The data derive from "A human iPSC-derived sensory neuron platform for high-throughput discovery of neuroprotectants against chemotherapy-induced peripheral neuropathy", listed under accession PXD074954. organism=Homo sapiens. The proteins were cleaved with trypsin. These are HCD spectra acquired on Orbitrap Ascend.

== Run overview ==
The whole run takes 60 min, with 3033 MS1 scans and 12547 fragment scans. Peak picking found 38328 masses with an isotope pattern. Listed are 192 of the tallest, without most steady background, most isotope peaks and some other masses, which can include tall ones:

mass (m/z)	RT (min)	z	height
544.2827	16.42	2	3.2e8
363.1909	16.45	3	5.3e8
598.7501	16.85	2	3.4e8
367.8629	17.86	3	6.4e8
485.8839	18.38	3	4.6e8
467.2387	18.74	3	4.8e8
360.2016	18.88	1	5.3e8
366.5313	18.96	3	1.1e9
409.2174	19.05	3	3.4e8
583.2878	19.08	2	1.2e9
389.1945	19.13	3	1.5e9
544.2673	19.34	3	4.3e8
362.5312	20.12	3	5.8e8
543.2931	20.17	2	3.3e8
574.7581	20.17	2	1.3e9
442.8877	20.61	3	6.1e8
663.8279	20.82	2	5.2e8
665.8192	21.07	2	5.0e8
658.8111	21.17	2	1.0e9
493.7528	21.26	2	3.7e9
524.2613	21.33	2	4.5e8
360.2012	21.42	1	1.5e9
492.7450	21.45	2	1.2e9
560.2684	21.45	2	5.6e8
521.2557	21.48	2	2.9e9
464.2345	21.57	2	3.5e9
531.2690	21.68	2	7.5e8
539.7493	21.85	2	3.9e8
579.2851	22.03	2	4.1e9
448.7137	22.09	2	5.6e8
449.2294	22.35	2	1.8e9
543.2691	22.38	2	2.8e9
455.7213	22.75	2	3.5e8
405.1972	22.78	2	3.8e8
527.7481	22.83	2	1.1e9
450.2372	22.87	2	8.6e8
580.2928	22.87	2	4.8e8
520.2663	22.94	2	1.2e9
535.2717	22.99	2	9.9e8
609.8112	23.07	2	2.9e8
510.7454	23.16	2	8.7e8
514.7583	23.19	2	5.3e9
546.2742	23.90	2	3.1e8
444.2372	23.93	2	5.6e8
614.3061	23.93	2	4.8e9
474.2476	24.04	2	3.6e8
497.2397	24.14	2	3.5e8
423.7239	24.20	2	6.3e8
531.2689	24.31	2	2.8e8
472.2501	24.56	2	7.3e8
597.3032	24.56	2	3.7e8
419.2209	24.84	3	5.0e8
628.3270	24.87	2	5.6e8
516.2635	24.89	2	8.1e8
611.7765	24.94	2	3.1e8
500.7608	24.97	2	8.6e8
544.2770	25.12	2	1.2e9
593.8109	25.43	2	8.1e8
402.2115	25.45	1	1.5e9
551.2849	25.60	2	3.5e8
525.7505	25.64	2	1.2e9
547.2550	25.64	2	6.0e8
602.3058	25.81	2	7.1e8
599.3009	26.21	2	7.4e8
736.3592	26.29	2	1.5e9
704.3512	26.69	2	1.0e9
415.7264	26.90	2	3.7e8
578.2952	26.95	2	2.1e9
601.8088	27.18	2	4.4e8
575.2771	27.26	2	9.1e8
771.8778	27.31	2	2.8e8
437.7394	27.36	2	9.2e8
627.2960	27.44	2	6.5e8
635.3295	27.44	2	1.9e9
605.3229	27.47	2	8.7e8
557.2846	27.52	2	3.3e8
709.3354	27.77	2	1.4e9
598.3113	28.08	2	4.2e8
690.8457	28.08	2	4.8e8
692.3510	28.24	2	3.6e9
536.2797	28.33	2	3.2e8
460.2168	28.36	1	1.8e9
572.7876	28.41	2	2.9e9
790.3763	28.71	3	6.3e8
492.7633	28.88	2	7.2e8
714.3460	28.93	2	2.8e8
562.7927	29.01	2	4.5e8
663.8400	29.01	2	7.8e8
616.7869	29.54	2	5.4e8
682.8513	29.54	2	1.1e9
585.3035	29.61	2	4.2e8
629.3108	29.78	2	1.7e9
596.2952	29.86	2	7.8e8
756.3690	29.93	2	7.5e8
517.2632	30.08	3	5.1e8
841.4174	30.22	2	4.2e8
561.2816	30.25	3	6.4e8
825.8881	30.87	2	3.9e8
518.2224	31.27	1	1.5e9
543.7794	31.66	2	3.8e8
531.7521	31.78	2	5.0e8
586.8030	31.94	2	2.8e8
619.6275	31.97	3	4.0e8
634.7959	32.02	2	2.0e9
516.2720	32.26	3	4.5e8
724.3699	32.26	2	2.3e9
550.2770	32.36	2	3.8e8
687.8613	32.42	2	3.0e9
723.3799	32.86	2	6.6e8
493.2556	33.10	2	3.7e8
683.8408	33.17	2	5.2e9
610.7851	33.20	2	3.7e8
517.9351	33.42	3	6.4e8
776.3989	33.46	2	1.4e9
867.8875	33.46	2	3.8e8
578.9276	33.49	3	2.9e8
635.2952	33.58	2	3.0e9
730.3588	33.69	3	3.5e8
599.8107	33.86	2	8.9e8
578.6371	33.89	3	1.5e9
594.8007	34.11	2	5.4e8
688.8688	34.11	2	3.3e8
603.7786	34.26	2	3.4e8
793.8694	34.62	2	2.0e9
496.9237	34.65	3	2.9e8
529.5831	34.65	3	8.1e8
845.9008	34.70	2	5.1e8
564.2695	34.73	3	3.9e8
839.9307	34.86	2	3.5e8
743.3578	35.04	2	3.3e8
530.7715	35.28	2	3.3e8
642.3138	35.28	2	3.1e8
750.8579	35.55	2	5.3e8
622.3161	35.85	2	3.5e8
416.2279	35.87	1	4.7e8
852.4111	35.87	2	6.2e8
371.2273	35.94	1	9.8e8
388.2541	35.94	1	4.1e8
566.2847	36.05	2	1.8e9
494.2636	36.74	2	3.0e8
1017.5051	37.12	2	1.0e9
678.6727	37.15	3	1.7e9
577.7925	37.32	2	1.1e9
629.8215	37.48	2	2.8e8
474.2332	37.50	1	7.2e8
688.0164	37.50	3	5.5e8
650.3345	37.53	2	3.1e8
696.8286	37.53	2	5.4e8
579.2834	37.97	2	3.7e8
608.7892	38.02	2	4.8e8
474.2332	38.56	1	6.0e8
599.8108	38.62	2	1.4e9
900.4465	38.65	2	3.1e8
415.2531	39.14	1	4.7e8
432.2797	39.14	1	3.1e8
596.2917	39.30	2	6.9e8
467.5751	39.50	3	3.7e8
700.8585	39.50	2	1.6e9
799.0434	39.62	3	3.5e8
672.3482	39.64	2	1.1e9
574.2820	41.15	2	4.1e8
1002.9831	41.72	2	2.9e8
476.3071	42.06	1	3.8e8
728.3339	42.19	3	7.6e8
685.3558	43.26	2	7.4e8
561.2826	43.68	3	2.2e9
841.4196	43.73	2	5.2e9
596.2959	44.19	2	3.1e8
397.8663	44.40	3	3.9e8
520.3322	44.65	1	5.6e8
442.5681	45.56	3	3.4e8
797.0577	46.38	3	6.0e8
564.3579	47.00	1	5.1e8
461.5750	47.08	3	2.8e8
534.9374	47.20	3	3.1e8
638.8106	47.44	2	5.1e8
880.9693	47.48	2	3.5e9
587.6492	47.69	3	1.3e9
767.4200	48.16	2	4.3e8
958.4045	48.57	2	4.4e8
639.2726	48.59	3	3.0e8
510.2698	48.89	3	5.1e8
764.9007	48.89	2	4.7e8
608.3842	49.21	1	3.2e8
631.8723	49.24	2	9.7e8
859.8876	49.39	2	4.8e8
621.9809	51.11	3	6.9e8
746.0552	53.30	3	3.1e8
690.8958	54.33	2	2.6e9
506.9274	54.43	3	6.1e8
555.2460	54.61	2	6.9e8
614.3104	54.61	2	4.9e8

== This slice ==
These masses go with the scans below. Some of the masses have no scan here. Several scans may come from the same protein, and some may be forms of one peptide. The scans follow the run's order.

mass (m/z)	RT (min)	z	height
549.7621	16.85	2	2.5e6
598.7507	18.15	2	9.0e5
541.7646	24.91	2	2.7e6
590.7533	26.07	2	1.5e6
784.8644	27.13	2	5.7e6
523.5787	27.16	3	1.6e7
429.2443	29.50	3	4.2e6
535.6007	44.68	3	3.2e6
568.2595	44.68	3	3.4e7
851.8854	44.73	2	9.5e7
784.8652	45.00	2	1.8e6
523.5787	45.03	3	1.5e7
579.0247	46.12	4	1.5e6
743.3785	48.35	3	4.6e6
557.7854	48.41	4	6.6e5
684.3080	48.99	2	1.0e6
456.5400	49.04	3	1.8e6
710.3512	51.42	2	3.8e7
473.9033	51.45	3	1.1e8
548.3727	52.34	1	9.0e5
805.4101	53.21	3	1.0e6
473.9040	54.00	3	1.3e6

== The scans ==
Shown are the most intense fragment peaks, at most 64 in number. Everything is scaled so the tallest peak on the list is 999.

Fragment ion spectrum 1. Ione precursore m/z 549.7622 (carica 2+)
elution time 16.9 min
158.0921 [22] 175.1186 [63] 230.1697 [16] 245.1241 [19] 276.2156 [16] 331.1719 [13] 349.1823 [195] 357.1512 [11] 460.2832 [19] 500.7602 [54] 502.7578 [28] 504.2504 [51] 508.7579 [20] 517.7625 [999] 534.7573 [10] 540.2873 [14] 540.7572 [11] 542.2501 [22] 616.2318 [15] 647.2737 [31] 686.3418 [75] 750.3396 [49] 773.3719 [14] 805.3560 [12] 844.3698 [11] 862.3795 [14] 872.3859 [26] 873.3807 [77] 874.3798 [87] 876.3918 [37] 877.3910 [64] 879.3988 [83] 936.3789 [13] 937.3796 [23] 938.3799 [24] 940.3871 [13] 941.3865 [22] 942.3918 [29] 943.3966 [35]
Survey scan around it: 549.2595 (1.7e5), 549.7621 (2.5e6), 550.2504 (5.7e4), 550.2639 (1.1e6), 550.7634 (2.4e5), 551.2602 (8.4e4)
Putative peptide: (tmtpro)-M(ox)GS(-h2o)GDSSR
How sure: 35%
Protein: PHD finger protein 10 (PHF10, Q8WUB8), if the peptide is right
Assigned peaks: 517.7625: parent-CH4SO(2+), 349.1823: y3, 686.3418: b5-CH4SO, 175.1186: y1, 750.3396: b5, 647.2737: y7, 158.0921: y1-NH3, 245.1241: y2-NH3, 773.3719: b6-CH4SO, 331.1719: y3-H2O, 540.7572: parent-H2O(2+)

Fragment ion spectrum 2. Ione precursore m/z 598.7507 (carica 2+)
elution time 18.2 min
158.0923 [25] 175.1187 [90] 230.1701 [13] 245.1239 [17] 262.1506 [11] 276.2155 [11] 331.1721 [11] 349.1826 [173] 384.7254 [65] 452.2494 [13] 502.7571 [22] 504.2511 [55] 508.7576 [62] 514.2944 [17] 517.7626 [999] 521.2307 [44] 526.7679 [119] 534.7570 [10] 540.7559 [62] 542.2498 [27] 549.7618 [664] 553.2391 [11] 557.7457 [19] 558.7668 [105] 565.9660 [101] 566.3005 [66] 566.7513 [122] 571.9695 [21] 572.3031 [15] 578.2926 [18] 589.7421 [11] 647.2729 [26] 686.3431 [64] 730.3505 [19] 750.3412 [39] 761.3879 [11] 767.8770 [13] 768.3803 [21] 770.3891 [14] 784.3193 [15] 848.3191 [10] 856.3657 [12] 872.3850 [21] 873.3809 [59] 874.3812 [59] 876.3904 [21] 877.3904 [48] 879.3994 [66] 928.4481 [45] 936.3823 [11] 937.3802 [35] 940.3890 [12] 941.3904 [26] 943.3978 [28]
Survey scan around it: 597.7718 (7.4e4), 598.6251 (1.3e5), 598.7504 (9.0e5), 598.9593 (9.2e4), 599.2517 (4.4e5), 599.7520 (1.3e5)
Putative peptide: (tmtpro)-M(ox)GS(ph)GDSSR
How sure: 99%
Protein: PHD finger protein 10 (PHF10, Q8WUB8)
Assigned peaks: 549.7618: parent-H3PO4(2+), 349.1826: y3, 566.7513: parent-CH4SO(2+), 175.1187: y1, 521.2307: y5, 750.3412: b5-H3PO4, 647.2729: y7-H3PO4, 158.0923: y1-NH3, 578.2926: b3-H3PO4, 245.1239: y2-NH3, 784.3193: b5-CH4SO, 452.2494: b1, 589.7421: parent-H2O(2+), 262.1506: y2, 331.1721: y3-H2O, 848.3191: b5

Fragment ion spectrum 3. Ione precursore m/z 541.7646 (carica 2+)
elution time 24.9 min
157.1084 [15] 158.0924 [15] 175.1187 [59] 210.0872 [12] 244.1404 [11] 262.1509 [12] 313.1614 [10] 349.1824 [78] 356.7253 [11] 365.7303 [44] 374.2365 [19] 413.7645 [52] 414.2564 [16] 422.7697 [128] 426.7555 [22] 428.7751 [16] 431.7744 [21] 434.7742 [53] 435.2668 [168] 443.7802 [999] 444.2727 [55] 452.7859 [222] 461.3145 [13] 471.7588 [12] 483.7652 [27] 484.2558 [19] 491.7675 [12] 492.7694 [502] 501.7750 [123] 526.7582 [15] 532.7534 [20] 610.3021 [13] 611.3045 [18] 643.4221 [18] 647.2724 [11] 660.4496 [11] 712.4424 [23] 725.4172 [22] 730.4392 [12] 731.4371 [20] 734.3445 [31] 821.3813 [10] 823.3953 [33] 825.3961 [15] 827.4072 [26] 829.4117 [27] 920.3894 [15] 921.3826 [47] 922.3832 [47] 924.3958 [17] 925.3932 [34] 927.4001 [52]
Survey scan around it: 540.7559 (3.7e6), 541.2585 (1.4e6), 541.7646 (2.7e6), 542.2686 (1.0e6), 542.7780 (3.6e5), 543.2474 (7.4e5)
Putative peptide: (tmtpro)-MGS(-h2o)GDSSR
How sure: 35%
Protein: PHD finger protein 10 (PHF10, Q8WUB8), if the peptide is right
Assigned peaks: 349.1824: y3, 175.1187: y1, 734.3445: b5, 532.7534: parent-H2O(2+), 158.0924: y1-NH3, 157.1084: y1-H2O, 262.1509: y2, 244.1404: y2-H2O, 647.2724: y7, 821.3813: b6

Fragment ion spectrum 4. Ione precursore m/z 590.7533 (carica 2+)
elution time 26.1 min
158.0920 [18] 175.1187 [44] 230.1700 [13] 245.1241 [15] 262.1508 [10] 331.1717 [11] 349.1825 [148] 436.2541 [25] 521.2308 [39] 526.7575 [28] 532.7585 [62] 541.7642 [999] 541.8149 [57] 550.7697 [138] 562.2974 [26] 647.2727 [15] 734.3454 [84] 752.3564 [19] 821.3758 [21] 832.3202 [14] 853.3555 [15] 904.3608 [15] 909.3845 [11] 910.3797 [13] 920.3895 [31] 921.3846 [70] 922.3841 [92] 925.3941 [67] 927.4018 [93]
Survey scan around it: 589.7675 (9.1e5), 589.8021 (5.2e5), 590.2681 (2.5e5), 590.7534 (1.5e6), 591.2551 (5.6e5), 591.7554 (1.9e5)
Compared with scan 2, the neutral mass is about 15.99 Da lighter. Recurring here: that scan's y1, y2, y3 and y5. Shifted by that mass: that scan's b1 to 436.2541, b5 to 832.3202.
Putative peptide: (tmtpro)-MGS(ph)GDSSR
How sure: 99%
Protein: PHD finger protein 10 (PHF10, Q8WUB8)
Assigned peaks: 541.7642: parent-H3PO4(2+), 349.1825: y3, 734.3454: b5-H3PO4, 175.1187: y1, 521.2308: y5, 562.2974: b3-H3PO4, 436.2541: b1, 821.3758: b6-H3PO4, 158.0920: y1-NH3, 245.1241: y2-NH3, 647.2727: y7-H3PO4, 832.3202: b5, 331.1717: y3-H2O, 262.1508: y2

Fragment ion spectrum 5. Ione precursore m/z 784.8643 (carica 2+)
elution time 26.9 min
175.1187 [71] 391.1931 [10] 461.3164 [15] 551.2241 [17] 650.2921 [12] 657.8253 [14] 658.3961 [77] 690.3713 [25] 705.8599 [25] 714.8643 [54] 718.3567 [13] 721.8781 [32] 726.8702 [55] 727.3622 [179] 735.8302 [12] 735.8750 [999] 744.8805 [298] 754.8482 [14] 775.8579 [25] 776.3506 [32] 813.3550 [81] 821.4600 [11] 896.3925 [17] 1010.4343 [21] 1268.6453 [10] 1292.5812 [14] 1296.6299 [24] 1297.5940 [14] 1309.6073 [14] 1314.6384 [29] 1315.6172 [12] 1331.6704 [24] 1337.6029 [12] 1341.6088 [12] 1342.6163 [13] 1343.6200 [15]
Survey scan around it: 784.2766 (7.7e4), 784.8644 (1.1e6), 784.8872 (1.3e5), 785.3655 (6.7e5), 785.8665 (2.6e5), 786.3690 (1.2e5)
Putative peptide: (tmtpro)-RNT(ph)YVC(cam)SER
How sure: 99%
Protein: MAP/microtubule affinity-regulating kinase 3 (MARK3, P27448)
Assigned peaks: 735.8750: parent-H3PO4(2+), 813.3550: y6, 658.3961: b3-H3PO4, 175.1187: y1, 776.3506: parent-NH3(2+), 775.8579: parent-H2O(2+), 1296.6299: b8-H3PO4, 1010.4343: y8-H3PO4, 896.3925: y7-H3PO4, 551.2241: y4, 461.3164: b1, 650.2921: y5, 821.4600: b4-H3PO4, 391.1931: y3

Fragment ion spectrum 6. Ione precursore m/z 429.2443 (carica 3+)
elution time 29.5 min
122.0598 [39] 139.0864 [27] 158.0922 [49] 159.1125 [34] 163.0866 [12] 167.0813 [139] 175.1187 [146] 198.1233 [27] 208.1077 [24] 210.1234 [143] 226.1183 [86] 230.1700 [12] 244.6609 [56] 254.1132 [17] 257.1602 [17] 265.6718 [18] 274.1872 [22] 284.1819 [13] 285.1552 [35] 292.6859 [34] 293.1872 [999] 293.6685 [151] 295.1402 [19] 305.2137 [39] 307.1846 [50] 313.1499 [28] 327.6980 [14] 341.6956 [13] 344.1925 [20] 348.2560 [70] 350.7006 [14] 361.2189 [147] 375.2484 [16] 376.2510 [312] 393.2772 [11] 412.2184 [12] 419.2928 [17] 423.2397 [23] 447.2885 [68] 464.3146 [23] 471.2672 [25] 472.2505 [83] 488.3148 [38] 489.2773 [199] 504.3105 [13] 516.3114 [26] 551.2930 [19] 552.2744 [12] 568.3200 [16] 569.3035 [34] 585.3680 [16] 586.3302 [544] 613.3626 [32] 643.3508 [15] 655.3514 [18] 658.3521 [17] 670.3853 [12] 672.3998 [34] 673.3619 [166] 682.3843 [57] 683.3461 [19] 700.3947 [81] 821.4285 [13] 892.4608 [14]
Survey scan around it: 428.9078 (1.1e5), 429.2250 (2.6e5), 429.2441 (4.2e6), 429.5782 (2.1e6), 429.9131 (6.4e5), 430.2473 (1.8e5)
Putative peptide: not identified

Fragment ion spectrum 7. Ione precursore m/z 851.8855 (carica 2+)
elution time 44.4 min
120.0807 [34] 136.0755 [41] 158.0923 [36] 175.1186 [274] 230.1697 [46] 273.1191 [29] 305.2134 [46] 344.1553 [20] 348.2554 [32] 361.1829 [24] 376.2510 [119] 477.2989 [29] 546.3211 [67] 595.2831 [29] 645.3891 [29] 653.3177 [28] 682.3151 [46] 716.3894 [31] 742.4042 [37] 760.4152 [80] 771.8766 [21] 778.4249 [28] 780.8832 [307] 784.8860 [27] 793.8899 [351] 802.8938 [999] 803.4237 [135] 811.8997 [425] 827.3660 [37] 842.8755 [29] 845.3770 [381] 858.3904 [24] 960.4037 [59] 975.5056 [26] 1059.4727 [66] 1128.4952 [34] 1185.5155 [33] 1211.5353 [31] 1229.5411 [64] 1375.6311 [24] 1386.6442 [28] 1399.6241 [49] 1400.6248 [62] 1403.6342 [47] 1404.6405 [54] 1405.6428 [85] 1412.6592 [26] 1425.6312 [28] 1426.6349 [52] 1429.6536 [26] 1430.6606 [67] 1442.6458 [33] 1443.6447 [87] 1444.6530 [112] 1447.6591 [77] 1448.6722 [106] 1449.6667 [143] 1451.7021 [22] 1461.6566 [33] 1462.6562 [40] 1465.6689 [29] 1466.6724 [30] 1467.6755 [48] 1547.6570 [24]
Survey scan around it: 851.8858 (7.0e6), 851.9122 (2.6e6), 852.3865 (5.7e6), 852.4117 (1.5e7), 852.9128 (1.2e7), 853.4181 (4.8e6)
Putative peptide: (tmtpro)-ATS(ph)VDYSSFADR
How sure: 99%
Protein: Isoform 2 of C2 domain-containing protein 5 (C2CD5, Q86YS7-2)
Assigned peaks: 802.8938: parent-H3PO4(2+), 845.3770: y7, 175.1186: y1, 376.2510: b1, 760.4152: b5-H3PO4, 546.3211: b3-H3PO4, 1059.4727: y9, 1229.5411: y11-H3PO4, 960.4037: y8, 682.3151: y6, 305.2134: intact tag, 136.0755: imm(Y), 827.3660: y7-H2O, 158.0923: y1-NH3, 1128.4952: y10-H3PO4, 120.0807: imm(F), 348.2554: a1, 273.1191: y2-NH3, 842.8755: parent-H2O(2+), 477.2989: b2, 595.2831: y5, 645.3891: b4-H3PO4, 858.3904: b5, 361.1829: y3, 344.1553: y3-NH3

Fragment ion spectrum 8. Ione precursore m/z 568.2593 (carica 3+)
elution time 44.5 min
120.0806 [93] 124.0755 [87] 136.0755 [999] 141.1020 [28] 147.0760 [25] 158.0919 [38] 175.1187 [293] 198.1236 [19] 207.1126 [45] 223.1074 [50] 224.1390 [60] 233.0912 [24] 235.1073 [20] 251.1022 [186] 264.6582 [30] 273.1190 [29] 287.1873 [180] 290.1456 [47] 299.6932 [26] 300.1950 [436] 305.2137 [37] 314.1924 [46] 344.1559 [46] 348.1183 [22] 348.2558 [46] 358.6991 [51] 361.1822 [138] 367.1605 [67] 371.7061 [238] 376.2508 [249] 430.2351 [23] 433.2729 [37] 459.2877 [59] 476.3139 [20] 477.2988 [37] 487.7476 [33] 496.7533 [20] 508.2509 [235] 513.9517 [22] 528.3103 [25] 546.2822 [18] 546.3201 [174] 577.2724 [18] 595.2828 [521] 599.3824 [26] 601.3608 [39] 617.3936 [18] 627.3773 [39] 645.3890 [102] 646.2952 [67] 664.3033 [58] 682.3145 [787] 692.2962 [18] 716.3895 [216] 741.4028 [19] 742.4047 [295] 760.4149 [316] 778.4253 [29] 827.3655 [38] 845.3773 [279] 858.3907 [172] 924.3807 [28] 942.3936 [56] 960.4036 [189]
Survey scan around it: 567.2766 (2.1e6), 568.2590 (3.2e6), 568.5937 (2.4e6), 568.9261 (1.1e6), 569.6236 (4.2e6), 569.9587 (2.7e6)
Same neutral mass as scan 7, in a different charge state and at about the same time. Shared peaks include scan 7's b2, b5, y1, y3, y5, y6, y7 and y8.
Putative peptide: (tmtpro)-ATS(ph)VDYSSFADR
How sure: 95%
Protein: Isoform 2 of C2 domain-containing protein 5 (C2CD5, Q86YS7-2)
Assigned peaks: 136.0755: imm(Y), 682.3145: y6, 595.2828: y5, 760.4149: b5-H3PO4, 175.1187: y1, 845.3773: y7, 376.2508: b1, 508.2509: y4, 960.4036: y8, 251.1022: int(YS), 546.3201: b3-H3PO4, 858.3907: b5, 361.1822: y3, 645.3890: b4-H3PO4, 120.0806: imm(F), 459.2877: b2-H2O, 664.3033: y6-H2O, 942.3936: y8-H2O, 223.1074: int(YS-CO), 290.1456: y2, 348.2558: a1, 344.1559: y3-NH3, 207.1126: int(SF-CO), 827.3655: y7-H2O, 158.0919: y1-NH3, 305.2137: intact tag, 477.2988: b2, 273.1190: y2-NH3, 233.0912: int(YS-H2O), 235.1073: int(SF), 577.2724: y5-H2O

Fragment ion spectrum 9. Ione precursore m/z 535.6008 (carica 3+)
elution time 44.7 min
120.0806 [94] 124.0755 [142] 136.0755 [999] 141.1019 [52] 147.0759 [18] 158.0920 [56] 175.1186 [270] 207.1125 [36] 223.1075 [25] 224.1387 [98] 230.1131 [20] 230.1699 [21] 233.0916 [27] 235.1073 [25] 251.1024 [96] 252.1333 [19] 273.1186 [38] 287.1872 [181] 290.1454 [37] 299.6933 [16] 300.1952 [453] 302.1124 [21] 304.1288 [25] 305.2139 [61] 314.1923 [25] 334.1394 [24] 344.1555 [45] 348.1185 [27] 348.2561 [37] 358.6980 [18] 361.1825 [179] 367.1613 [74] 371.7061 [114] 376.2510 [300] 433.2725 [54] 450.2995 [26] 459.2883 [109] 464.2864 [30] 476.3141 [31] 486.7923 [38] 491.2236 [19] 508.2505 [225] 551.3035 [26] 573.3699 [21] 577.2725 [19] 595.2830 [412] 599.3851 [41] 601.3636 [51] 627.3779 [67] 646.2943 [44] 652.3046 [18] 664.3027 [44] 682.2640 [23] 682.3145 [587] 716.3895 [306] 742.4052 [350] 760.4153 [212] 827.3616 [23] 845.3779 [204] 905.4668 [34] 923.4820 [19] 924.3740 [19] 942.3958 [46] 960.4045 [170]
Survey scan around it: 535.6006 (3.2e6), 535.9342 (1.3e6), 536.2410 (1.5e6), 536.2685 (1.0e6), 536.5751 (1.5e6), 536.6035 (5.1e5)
Compared with scan 8, the neutral mass is about 97.98 Da lighter. The peaks in common include that scan's y1, y2, y3, y4, y5, y6, y7 and y8. Moved by the same mass: scan 8's b5 to 760.4153.
Putative peptide: (tmtpro)-AT(-h2o)SVDYSSFADR
How sure: 55%
Next best: (tmtpro)-ATS(-h2o)VDYSSFADR [30%]
Too few site-determining ions to place the modification firmly.
Protein: Isoform 2 of C2 domain-containing protein 5 (C2CD5, Q86YS7-2)
Assigned peaks (best match): 136.0755: imm(Y), 682.3145: y6, 595.2830: y5, 742.4052: b5-H2O, 376.2510: b1, 175.1186: y1, 508.2505: y4, 760.4153: b5, 845.3779: y7, 361.1825: y3, 960.4045: y8, 459.2883: b2, 251.1024: int(YS), 120.0806: imm(F), 627.3779: b4-H2O, 305.2139: intact tag, 158.0920: y1-NH3, 942.3958: y8-H2O, 344.1555: y3-NH3, 664.3027: y6-H2O, 273.1186: y2-NH3, 290.1454: y2, 348.2561: a1, 207.1125: int(SF-CO), 905.4668: b6-H2O, 233.0916: int(YS-H2O), 223.1075: int(YS-CO), 235.1073: int(SF), 334.1394: int(FAD), 827.3616: y7-H2O, 491.2236: y4-NH3, 577.2725: y5-H2O, 923.4820: b6

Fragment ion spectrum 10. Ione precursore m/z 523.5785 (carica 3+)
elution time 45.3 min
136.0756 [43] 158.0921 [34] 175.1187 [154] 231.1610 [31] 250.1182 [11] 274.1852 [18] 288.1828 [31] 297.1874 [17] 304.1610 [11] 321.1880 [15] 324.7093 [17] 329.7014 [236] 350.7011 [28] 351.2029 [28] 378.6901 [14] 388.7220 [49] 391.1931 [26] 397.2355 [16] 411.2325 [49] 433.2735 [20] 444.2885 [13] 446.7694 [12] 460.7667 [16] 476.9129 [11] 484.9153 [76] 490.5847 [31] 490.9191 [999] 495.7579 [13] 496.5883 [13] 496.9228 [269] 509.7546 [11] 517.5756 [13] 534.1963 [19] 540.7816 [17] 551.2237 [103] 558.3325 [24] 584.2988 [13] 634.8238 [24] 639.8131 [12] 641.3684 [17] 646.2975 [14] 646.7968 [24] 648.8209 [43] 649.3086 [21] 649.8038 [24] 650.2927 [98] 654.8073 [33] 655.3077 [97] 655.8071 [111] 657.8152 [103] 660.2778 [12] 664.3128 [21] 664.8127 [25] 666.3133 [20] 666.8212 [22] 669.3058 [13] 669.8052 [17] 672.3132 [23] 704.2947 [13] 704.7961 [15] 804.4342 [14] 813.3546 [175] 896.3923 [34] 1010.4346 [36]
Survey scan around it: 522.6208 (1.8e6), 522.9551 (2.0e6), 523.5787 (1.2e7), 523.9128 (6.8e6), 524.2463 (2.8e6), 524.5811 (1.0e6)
Same neutral mass as scan 5, at another charge, but 18 min later. The peaks in common include scan 5's y1, y3, y4, y5 and y6.
Putative peptide: (tmtpro)-RNT(ph)YVC(cam)SER
How sure: 99%
Protein: MAP/microtubule affinity-regulating kinase 3 (MARK3, P27448)
Assigned peaks: 490.9191: parent-H3PO4(3+), 329.7014: b3-H3PO4(2+), 813.3546: y6, 175.1187: y1, 551.2237: y4, 650.2927: y5, 411.2325: b4-H3PO4(2+), 648.8209: b8-H3PO4(2+), 136.0756: imm(Y), 1010.4346: y8-H3PO4, 896.3923: y7-H3PO4, 158.0921: y1-NH3, 288.1828: b2(2+), 231.1610: b1(2+), 391.1931: y3, 558.3325: b2-NH3, 534.1963: y4-NH3, 540.7816: b6-H3PO4(2+), 460.7667: b5-H3PO4(2+), 378.6901: b3(2+), 584.2988: b7-H3PO4(2+), 517.5756: parent-H2O(3+), 304.1610: y2, 509.7546: b5(2+)

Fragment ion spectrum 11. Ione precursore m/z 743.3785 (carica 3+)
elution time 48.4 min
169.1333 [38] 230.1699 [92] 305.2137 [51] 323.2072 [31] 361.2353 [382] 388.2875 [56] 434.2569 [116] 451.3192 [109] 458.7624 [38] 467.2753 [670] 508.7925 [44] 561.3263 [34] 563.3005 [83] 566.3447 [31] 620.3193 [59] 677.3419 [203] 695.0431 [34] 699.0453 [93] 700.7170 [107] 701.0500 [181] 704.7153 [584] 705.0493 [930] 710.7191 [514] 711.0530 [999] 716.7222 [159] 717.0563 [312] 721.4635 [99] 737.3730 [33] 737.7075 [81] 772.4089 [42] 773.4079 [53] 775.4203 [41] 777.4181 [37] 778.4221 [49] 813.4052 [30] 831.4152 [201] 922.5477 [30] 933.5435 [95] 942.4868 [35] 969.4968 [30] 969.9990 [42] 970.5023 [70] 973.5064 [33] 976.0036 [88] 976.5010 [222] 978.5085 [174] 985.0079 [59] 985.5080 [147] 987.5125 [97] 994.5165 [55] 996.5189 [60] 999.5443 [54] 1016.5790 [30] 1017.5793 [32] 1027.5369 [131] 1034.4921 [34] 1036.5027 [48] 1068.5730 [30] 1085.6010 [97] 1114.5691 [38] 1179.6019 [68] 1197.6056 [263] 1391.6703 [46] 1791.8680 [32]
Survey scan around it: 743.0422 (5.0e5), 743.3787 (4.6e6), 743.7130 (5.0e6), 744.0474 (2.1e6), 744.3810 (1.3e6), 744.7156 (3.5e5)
Putative peptide: (tmtpro)-EEGGPGPVST(ph)PDNRK(tmtpro)
How sure: 98%
Protein: E3 ubiquitin-protein ligase BRE1B (RNF40, O75150)
Assigned peaks: 711.0530: parent-H3PO4(3+) isotope, 467.2753: y5(2+), 710.7191: parent-H3PO4(3+), 361.2353: y3(2+), 1197.6056: b10-H3PO4, 677.3419: b4, 831.4152: b6, 1027.5369: b8, 434.2569: b1, 451.3192: y1, 721.4635: y3, 933.5435: y5, 563.3005: b2, 737.7075: parent-NH3(3+), 620.3193: b3, 999.5443: a8, 305.2137: intact tag, 508.7925: y6-H3PO4(2+), 1114.5691: b9, 458.7624: y5-NH3(2+), 737.3730: parent-H2O(3+), 1017.5793: y6-H3PO4 isotope, 813.4052: b6-H2O, 1016.5790: y6-H3PO4

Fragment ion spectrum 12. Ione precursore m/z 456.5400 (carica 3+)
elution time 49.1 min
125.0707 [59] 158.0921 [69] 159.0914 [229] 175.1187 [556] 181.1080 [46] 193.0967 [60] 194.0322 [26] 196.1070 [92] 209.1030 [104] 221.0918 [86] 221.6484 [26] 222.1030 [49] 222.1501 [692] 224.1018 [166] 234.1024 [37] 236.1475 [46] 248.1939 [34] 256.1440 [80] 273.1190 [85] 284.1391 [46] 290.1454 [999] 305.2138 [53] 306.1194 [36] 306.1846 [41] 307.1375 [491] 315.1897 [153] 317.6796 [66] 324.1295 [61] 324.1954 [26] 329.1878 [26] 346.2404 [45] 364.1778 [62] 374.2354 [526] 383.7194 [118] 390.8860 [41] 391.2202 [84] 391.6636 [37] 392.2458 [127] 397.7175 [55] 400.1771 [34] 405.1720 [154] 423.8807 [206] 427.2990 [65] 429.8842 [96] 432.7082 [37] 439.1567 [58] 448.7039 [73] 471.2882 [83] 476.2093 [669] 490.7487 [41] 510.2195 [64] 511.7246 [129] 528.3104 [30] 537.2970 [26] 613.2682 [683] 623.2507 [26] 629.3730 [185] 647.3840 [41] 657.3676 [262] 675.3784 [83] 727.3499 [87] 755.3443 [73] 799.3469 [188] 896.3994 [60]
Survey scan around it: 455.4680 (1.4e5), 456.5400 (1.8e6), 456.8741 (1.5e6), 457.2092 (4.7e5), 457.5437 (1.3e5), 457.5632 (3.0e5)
Putative peptide: (tmtpro)-S(ph)PWHADDR
How sure: 99%
Protein: Protein DENND6B (DENND6B, Q8NEG7)
Assigned peaks: 290.1454: y2, 613.2682: y5, 476.2093: y4, 175.1187: y1, 307.1375: y5(2+), 657.3676: b3-H3PO4, 159.0914: imm(W), 423.8807: parent-H3PO4(3+), 799.3469: y6, 405.1720: y3, 209.1030: int(HA), 727.3499: a3, 273.1190: y2-NH3, 471.2882: b2-H3PO4, 256.1440: int(PW-CO), 755.3443: b3, 448.7039: y7(2+), 158.0921: y1-NH3, 324.1295: int(HAD), 896.3994: y7, 439.1567: int(HADD), 397.7175: b4-H3PO4(2+), 305.2138: intact tag, 284.1391: int(PW), 181.1080: int(HA-CO), 490.7487: b6-H3PO4(2+), 391.6636: y6-NH3(2+), 400.1771: y6(2+)

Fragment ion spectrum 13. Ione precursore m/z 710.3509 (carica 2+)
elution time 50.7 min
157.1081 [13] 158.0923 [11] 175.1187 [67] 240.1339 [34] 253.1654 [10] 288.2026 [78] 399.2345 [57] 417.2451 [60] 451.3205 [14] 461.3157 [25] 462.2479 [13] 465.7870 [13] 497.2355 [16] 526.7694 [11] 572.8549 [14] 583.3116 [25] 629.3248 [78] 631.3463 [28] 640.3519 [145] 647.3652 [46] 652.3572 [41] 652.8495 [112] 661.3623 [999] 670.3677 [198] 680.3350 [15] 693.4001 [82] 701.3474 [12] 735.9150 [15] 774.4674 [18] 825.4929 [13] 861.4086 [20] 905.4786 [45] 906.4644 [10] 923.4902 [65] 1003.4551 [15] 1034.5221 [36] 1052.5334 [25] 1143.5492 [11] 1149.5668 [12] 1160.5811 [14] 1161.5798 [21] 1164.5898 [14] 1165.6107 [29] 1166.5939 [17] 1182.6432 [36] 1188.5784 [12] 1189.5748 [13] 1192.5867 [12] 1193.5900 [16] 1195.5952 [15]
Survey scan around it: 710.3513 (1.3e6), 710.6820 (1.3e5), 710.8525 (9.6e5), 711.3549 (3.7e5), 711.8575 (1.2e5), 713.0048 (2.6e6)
Putative peptide: (tmtpro)-RYS(ph)PDELR
How sure: 99%
Protein: PHD finger protein 10 (PHF10, Q8WUB8)
Assigned peaks: 661.3623: parent-H3PO4(2+), 693.4001: b3-H3PO4, 629.3248: y5, 288.2026: y2, 175.1187: y1, 417.2451: y3, 399.2345: y3-H2O, 905.4786: b5-H3PO4, 1034.5221: b6-H3PO4, 461.3157: b1, 861.4086: y7-H3PO4, 1003.4551: b5, 157.1081: y1-H2O, 701.3474: parent-H2O(2+), 158.0923: y1-NH3

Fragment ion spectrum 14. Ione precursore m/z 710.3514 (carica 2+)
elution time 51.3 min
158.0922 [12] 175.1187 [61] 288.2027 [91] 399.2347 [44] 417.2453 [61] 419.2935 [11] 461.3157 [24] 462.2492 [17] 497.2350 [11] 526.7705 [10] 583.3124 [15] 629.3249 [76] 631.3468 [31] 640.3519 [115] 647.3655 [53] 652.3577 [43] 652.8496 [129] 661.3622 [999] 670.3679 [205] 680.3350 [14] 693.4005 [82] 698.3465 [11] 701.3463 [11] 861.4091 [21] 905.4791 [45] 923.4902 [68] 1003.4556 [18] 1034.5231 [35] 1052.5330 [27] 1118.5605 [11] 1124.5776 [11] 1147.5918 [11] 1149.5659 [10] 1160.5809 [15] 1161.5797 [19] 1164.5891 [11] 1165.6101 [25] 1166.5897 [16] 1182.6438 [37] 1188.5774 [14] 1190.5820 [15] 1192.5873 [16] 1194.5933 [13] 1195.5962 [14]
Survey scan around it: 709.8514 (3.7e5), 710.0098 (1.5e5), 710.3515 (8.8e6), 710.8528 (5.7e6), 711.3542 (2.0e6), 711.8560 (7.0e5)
The same precursor as scan 13. Recurring here: scan 13's b1, b5, y1, y2, y3 and y5.
Putative peptide: (tmtpro)-RYS(ph)PDELR
How sure: 99%
Protein: PHD finger protein 10 (PHF10, Q8WUB8)
Assigned peaks: 661.3622: parent-H3PO4(2+), 288.2027: y2, 693.4005: b3-H3PO4, 629.3249: y5, 175.1187: y1, 417.2453: y3, 905.4791: b5-H3PO4, 399.2347: y3-H2O, 1034.5231: b6-H3PO4, 461.3157: b1, 861.4091: y7-H3PO4, 1003.4556: b5, 158.0922: y1-NH3, 701.3463: parent-H2O(2+), 698.3465: y6-H3PO4

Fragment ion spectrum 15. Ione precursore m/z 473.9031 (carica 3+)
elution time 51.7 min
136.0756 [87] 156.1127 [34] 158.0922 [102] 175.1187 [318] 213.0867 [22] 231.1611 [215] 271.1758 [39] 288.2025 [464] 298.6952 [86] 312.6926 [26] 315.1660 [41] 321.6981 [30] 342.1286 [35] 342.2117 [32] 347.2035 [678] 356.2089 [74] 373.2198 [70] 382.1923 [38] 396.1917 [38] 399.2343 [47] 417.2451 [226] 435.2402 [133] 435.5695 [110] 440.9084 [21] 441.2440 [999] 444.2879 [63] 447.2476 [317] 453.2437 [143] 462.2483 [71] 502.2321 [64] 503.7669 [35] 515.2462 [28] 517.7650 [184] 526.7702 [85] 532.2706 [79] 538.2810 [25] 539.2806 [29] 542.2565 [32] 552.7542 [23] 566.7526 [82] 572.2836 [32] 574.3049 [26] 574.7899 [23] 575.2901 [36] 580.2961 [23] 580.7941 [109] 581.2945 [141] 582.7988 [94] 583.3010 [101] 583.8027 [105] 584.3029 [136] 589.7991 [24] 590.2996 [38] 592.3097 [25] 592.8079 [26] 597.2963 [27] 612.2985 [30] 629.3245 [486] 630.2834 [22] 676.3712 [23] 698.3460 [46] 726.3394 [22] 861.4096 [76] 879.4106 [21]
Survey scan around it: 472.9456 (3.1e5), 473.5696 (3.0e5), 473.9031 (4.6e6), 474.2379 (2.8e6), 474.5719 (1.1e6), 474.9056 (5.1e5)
Same neutral mass as scan 13, in a different charge state. The peaks in common include scan 13's y1, y2, y3 and y5.
Putative peptide: (tmtpro)-RYS(ph)PDELR
How sure: 99%
Protein: PHD finger protein 10 (PHF10, Q8WUB8)
Assigned peaks: 441.2440: parent-H3PO4(3+), 347.2035: b3-H3PO4(2+), 629.3245: y5, 288.2025: y2, 175.1187: y1, 417.2451: y3, 231.1611: b1(2+), 517.7650: b6-H3PO4(2+), 453.2437: b5-H3PO4(2+), 158.0922: y1-NH3, 136.0756: imm(Y), 566.7526: b6(2+), 532.2706: y4, 861.4096: y7-H3PO4, 502.2321: b5(2+), 399.2343: y3-H2O, 698.3460: y6-H3PO4, 315.1660: y5(2+), 271.1758: y2-NH3, 396.1917: b3(2+), 342.1286: int(PDE), 612.2985: y5-NH3, 515.2462: y4-NH3, 312.6926: b2(2+), 574.3049: b7-H3PO4(2+), 213.0867: int(PD)

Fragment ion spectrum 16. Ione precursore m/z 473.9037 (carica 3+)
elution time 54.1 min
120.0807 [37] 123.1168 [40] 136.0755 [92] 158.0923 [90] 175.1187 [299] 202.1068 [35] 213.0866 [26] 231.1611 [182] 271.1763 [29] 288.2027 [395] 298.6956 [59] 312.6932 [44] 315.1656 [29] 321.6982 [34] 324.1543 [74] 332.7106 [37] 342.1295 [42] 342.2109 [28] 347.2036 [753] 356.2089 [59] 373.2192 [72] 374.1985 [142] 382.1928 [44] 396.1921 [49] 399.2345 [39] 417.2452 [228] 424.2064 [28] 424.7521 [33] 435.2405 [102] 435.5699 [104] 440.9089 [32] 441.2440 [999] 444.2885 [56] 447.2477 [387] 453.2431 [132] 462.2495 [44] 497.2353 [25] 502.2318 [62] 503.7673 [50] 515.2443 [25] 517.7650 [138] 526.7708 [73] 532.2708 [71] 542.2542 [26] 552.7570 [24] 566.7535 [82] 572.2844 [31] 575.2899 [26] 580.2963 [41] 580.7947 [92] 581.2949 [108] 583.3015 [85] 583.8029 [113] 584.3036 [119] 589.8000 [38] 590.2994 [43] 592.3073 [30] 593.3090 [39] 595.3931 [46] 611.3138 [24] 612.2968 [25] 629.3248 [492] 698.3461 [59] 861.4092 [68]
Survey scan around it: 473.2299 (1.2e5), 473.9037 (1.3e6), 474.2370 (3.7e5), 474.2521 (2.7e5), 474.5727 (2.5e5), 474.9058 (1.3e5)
Same neutral mass as scan 14, at another charge, but 3 min later. Shared peaks include scan 14's y1, y2, y3 and y5.
Putative peptide: (tmtpro)-RYS(ph)PDELR
How sure: 99%
Protein: PHD finger protein 10 (PHF10, Q8WUB8)
Assigned peaks: 441.2440: parent-H3PO4(3+), 347.2036: b3-H3PO4(2+), 629.3248: y5, 288.2027: y2, 175.1187: y1, 417.2452: y3, 231.1611: b1(2+), 517.7650: b6-H3PO4(2+), 453.2431: b5-H3PO4(2+), 136.0755: imm(Y), 158.0923: y1-NH3, 566.7535: b6(2+), 532.2708: y4, 861.4092: y7-H3PO4, 502.2318: b5(2+), 698.3461: y6-H3PO4, 396.1921: b3(2+), 312.6932: b2(2+), 342.1295: int(PDE), 399.2345: y3-H2O, 315.1656: y5(2+), 271.1763: y2-NH3, 213.0866: int(PD), 612.2968: y5-NH3, 515.2443: y4-NH3, 611.3138: y5-H2O

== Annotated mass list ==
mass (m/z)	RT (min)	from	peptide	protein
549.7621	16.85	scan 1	(tmtpro)-M(ox)GS(-h2o)GDSSR (only a guess)	PHF10, if the peptide is right
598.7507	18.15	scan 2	(tmtpro)-M(ox)GS(ph)GDSSR	PHF10
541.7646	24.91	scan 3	(tmtpro)-MGS(-h2o)GDSSR (only a guess)	PHF10, if the peptide is right
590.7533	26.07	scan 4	(tmtpro)-MGS(ph)GDSSR	PHF10
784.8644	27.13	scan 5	(tmtpro)-RNT(ph)YVC(cam)SER	MARK3
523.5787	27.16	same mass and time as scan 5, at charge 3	(tmtpro)-RNT(ph)YVC(cam)SER	MARK3
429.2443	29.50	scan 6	unlabelled	-
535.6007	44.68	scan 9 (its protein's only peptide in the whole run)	(tmtpro)-AT(-h2o)SVDYSSFADR (site uncertain)	C2CD5 (rests on one peptide)
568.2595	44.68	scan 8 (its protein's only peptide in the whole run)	(tmtpro)-ATS(ph)VDYSSFADR	C2CD5 (rests on one peptide)
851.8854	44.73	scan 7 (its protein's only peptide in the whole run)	(tmtpro)-ATS(ph)VDYSSFADR	C2CD5 (rests on one peptide)
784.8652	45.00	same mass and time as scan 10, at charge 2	(tmtpro)-RNT(ph)YVC(cam)SER	MARK3
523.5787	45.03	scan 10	(tmtpro)-RNT(ph)YVC(cam)SER	MARK3
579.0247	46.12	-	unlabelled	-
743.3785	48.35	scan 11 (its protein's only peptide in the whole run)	(tmtpro)-EEGGPGPVST(ph)PDNRK(tmtpro)	RNF40 (rests on one peptide)
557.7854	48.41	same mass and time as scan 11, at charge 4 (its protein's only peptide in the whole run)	(tmtpro)-EEGGPGPVST(ph)PDNRK(tmtpro)	RNF40 (rests on one peptide)
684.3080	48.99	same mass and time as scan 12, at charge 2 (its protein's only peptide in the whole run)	(tmtpro)-S(ph)PWHADDR	DENND6B (rests on one peptide)
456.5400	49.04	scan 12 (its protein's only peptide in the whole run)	(tmtpro)-S(ph)PWHADDR	DENND6B (rests on one peptide)
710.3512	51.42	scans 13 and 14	(tmtpro)-RYS(ph)PDELR	PHF10
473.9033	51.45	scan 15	(tmtpro)-RYS(ph)PDELR	PHF10
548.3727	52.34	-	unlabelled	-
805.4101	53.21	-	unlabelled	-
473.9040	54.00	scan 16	(tmtpro)-RYS(ph)PDELR	PHF10

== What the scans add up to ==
- Scans 2, 4, 13, 14, 15 and 16: 2 peptides of PHD finger protein 10 (PHF10, Q8WUB8). These scans cover residues 48-55 and 268-275 of its 498 residues. Scans 1 and 3 may belong here too.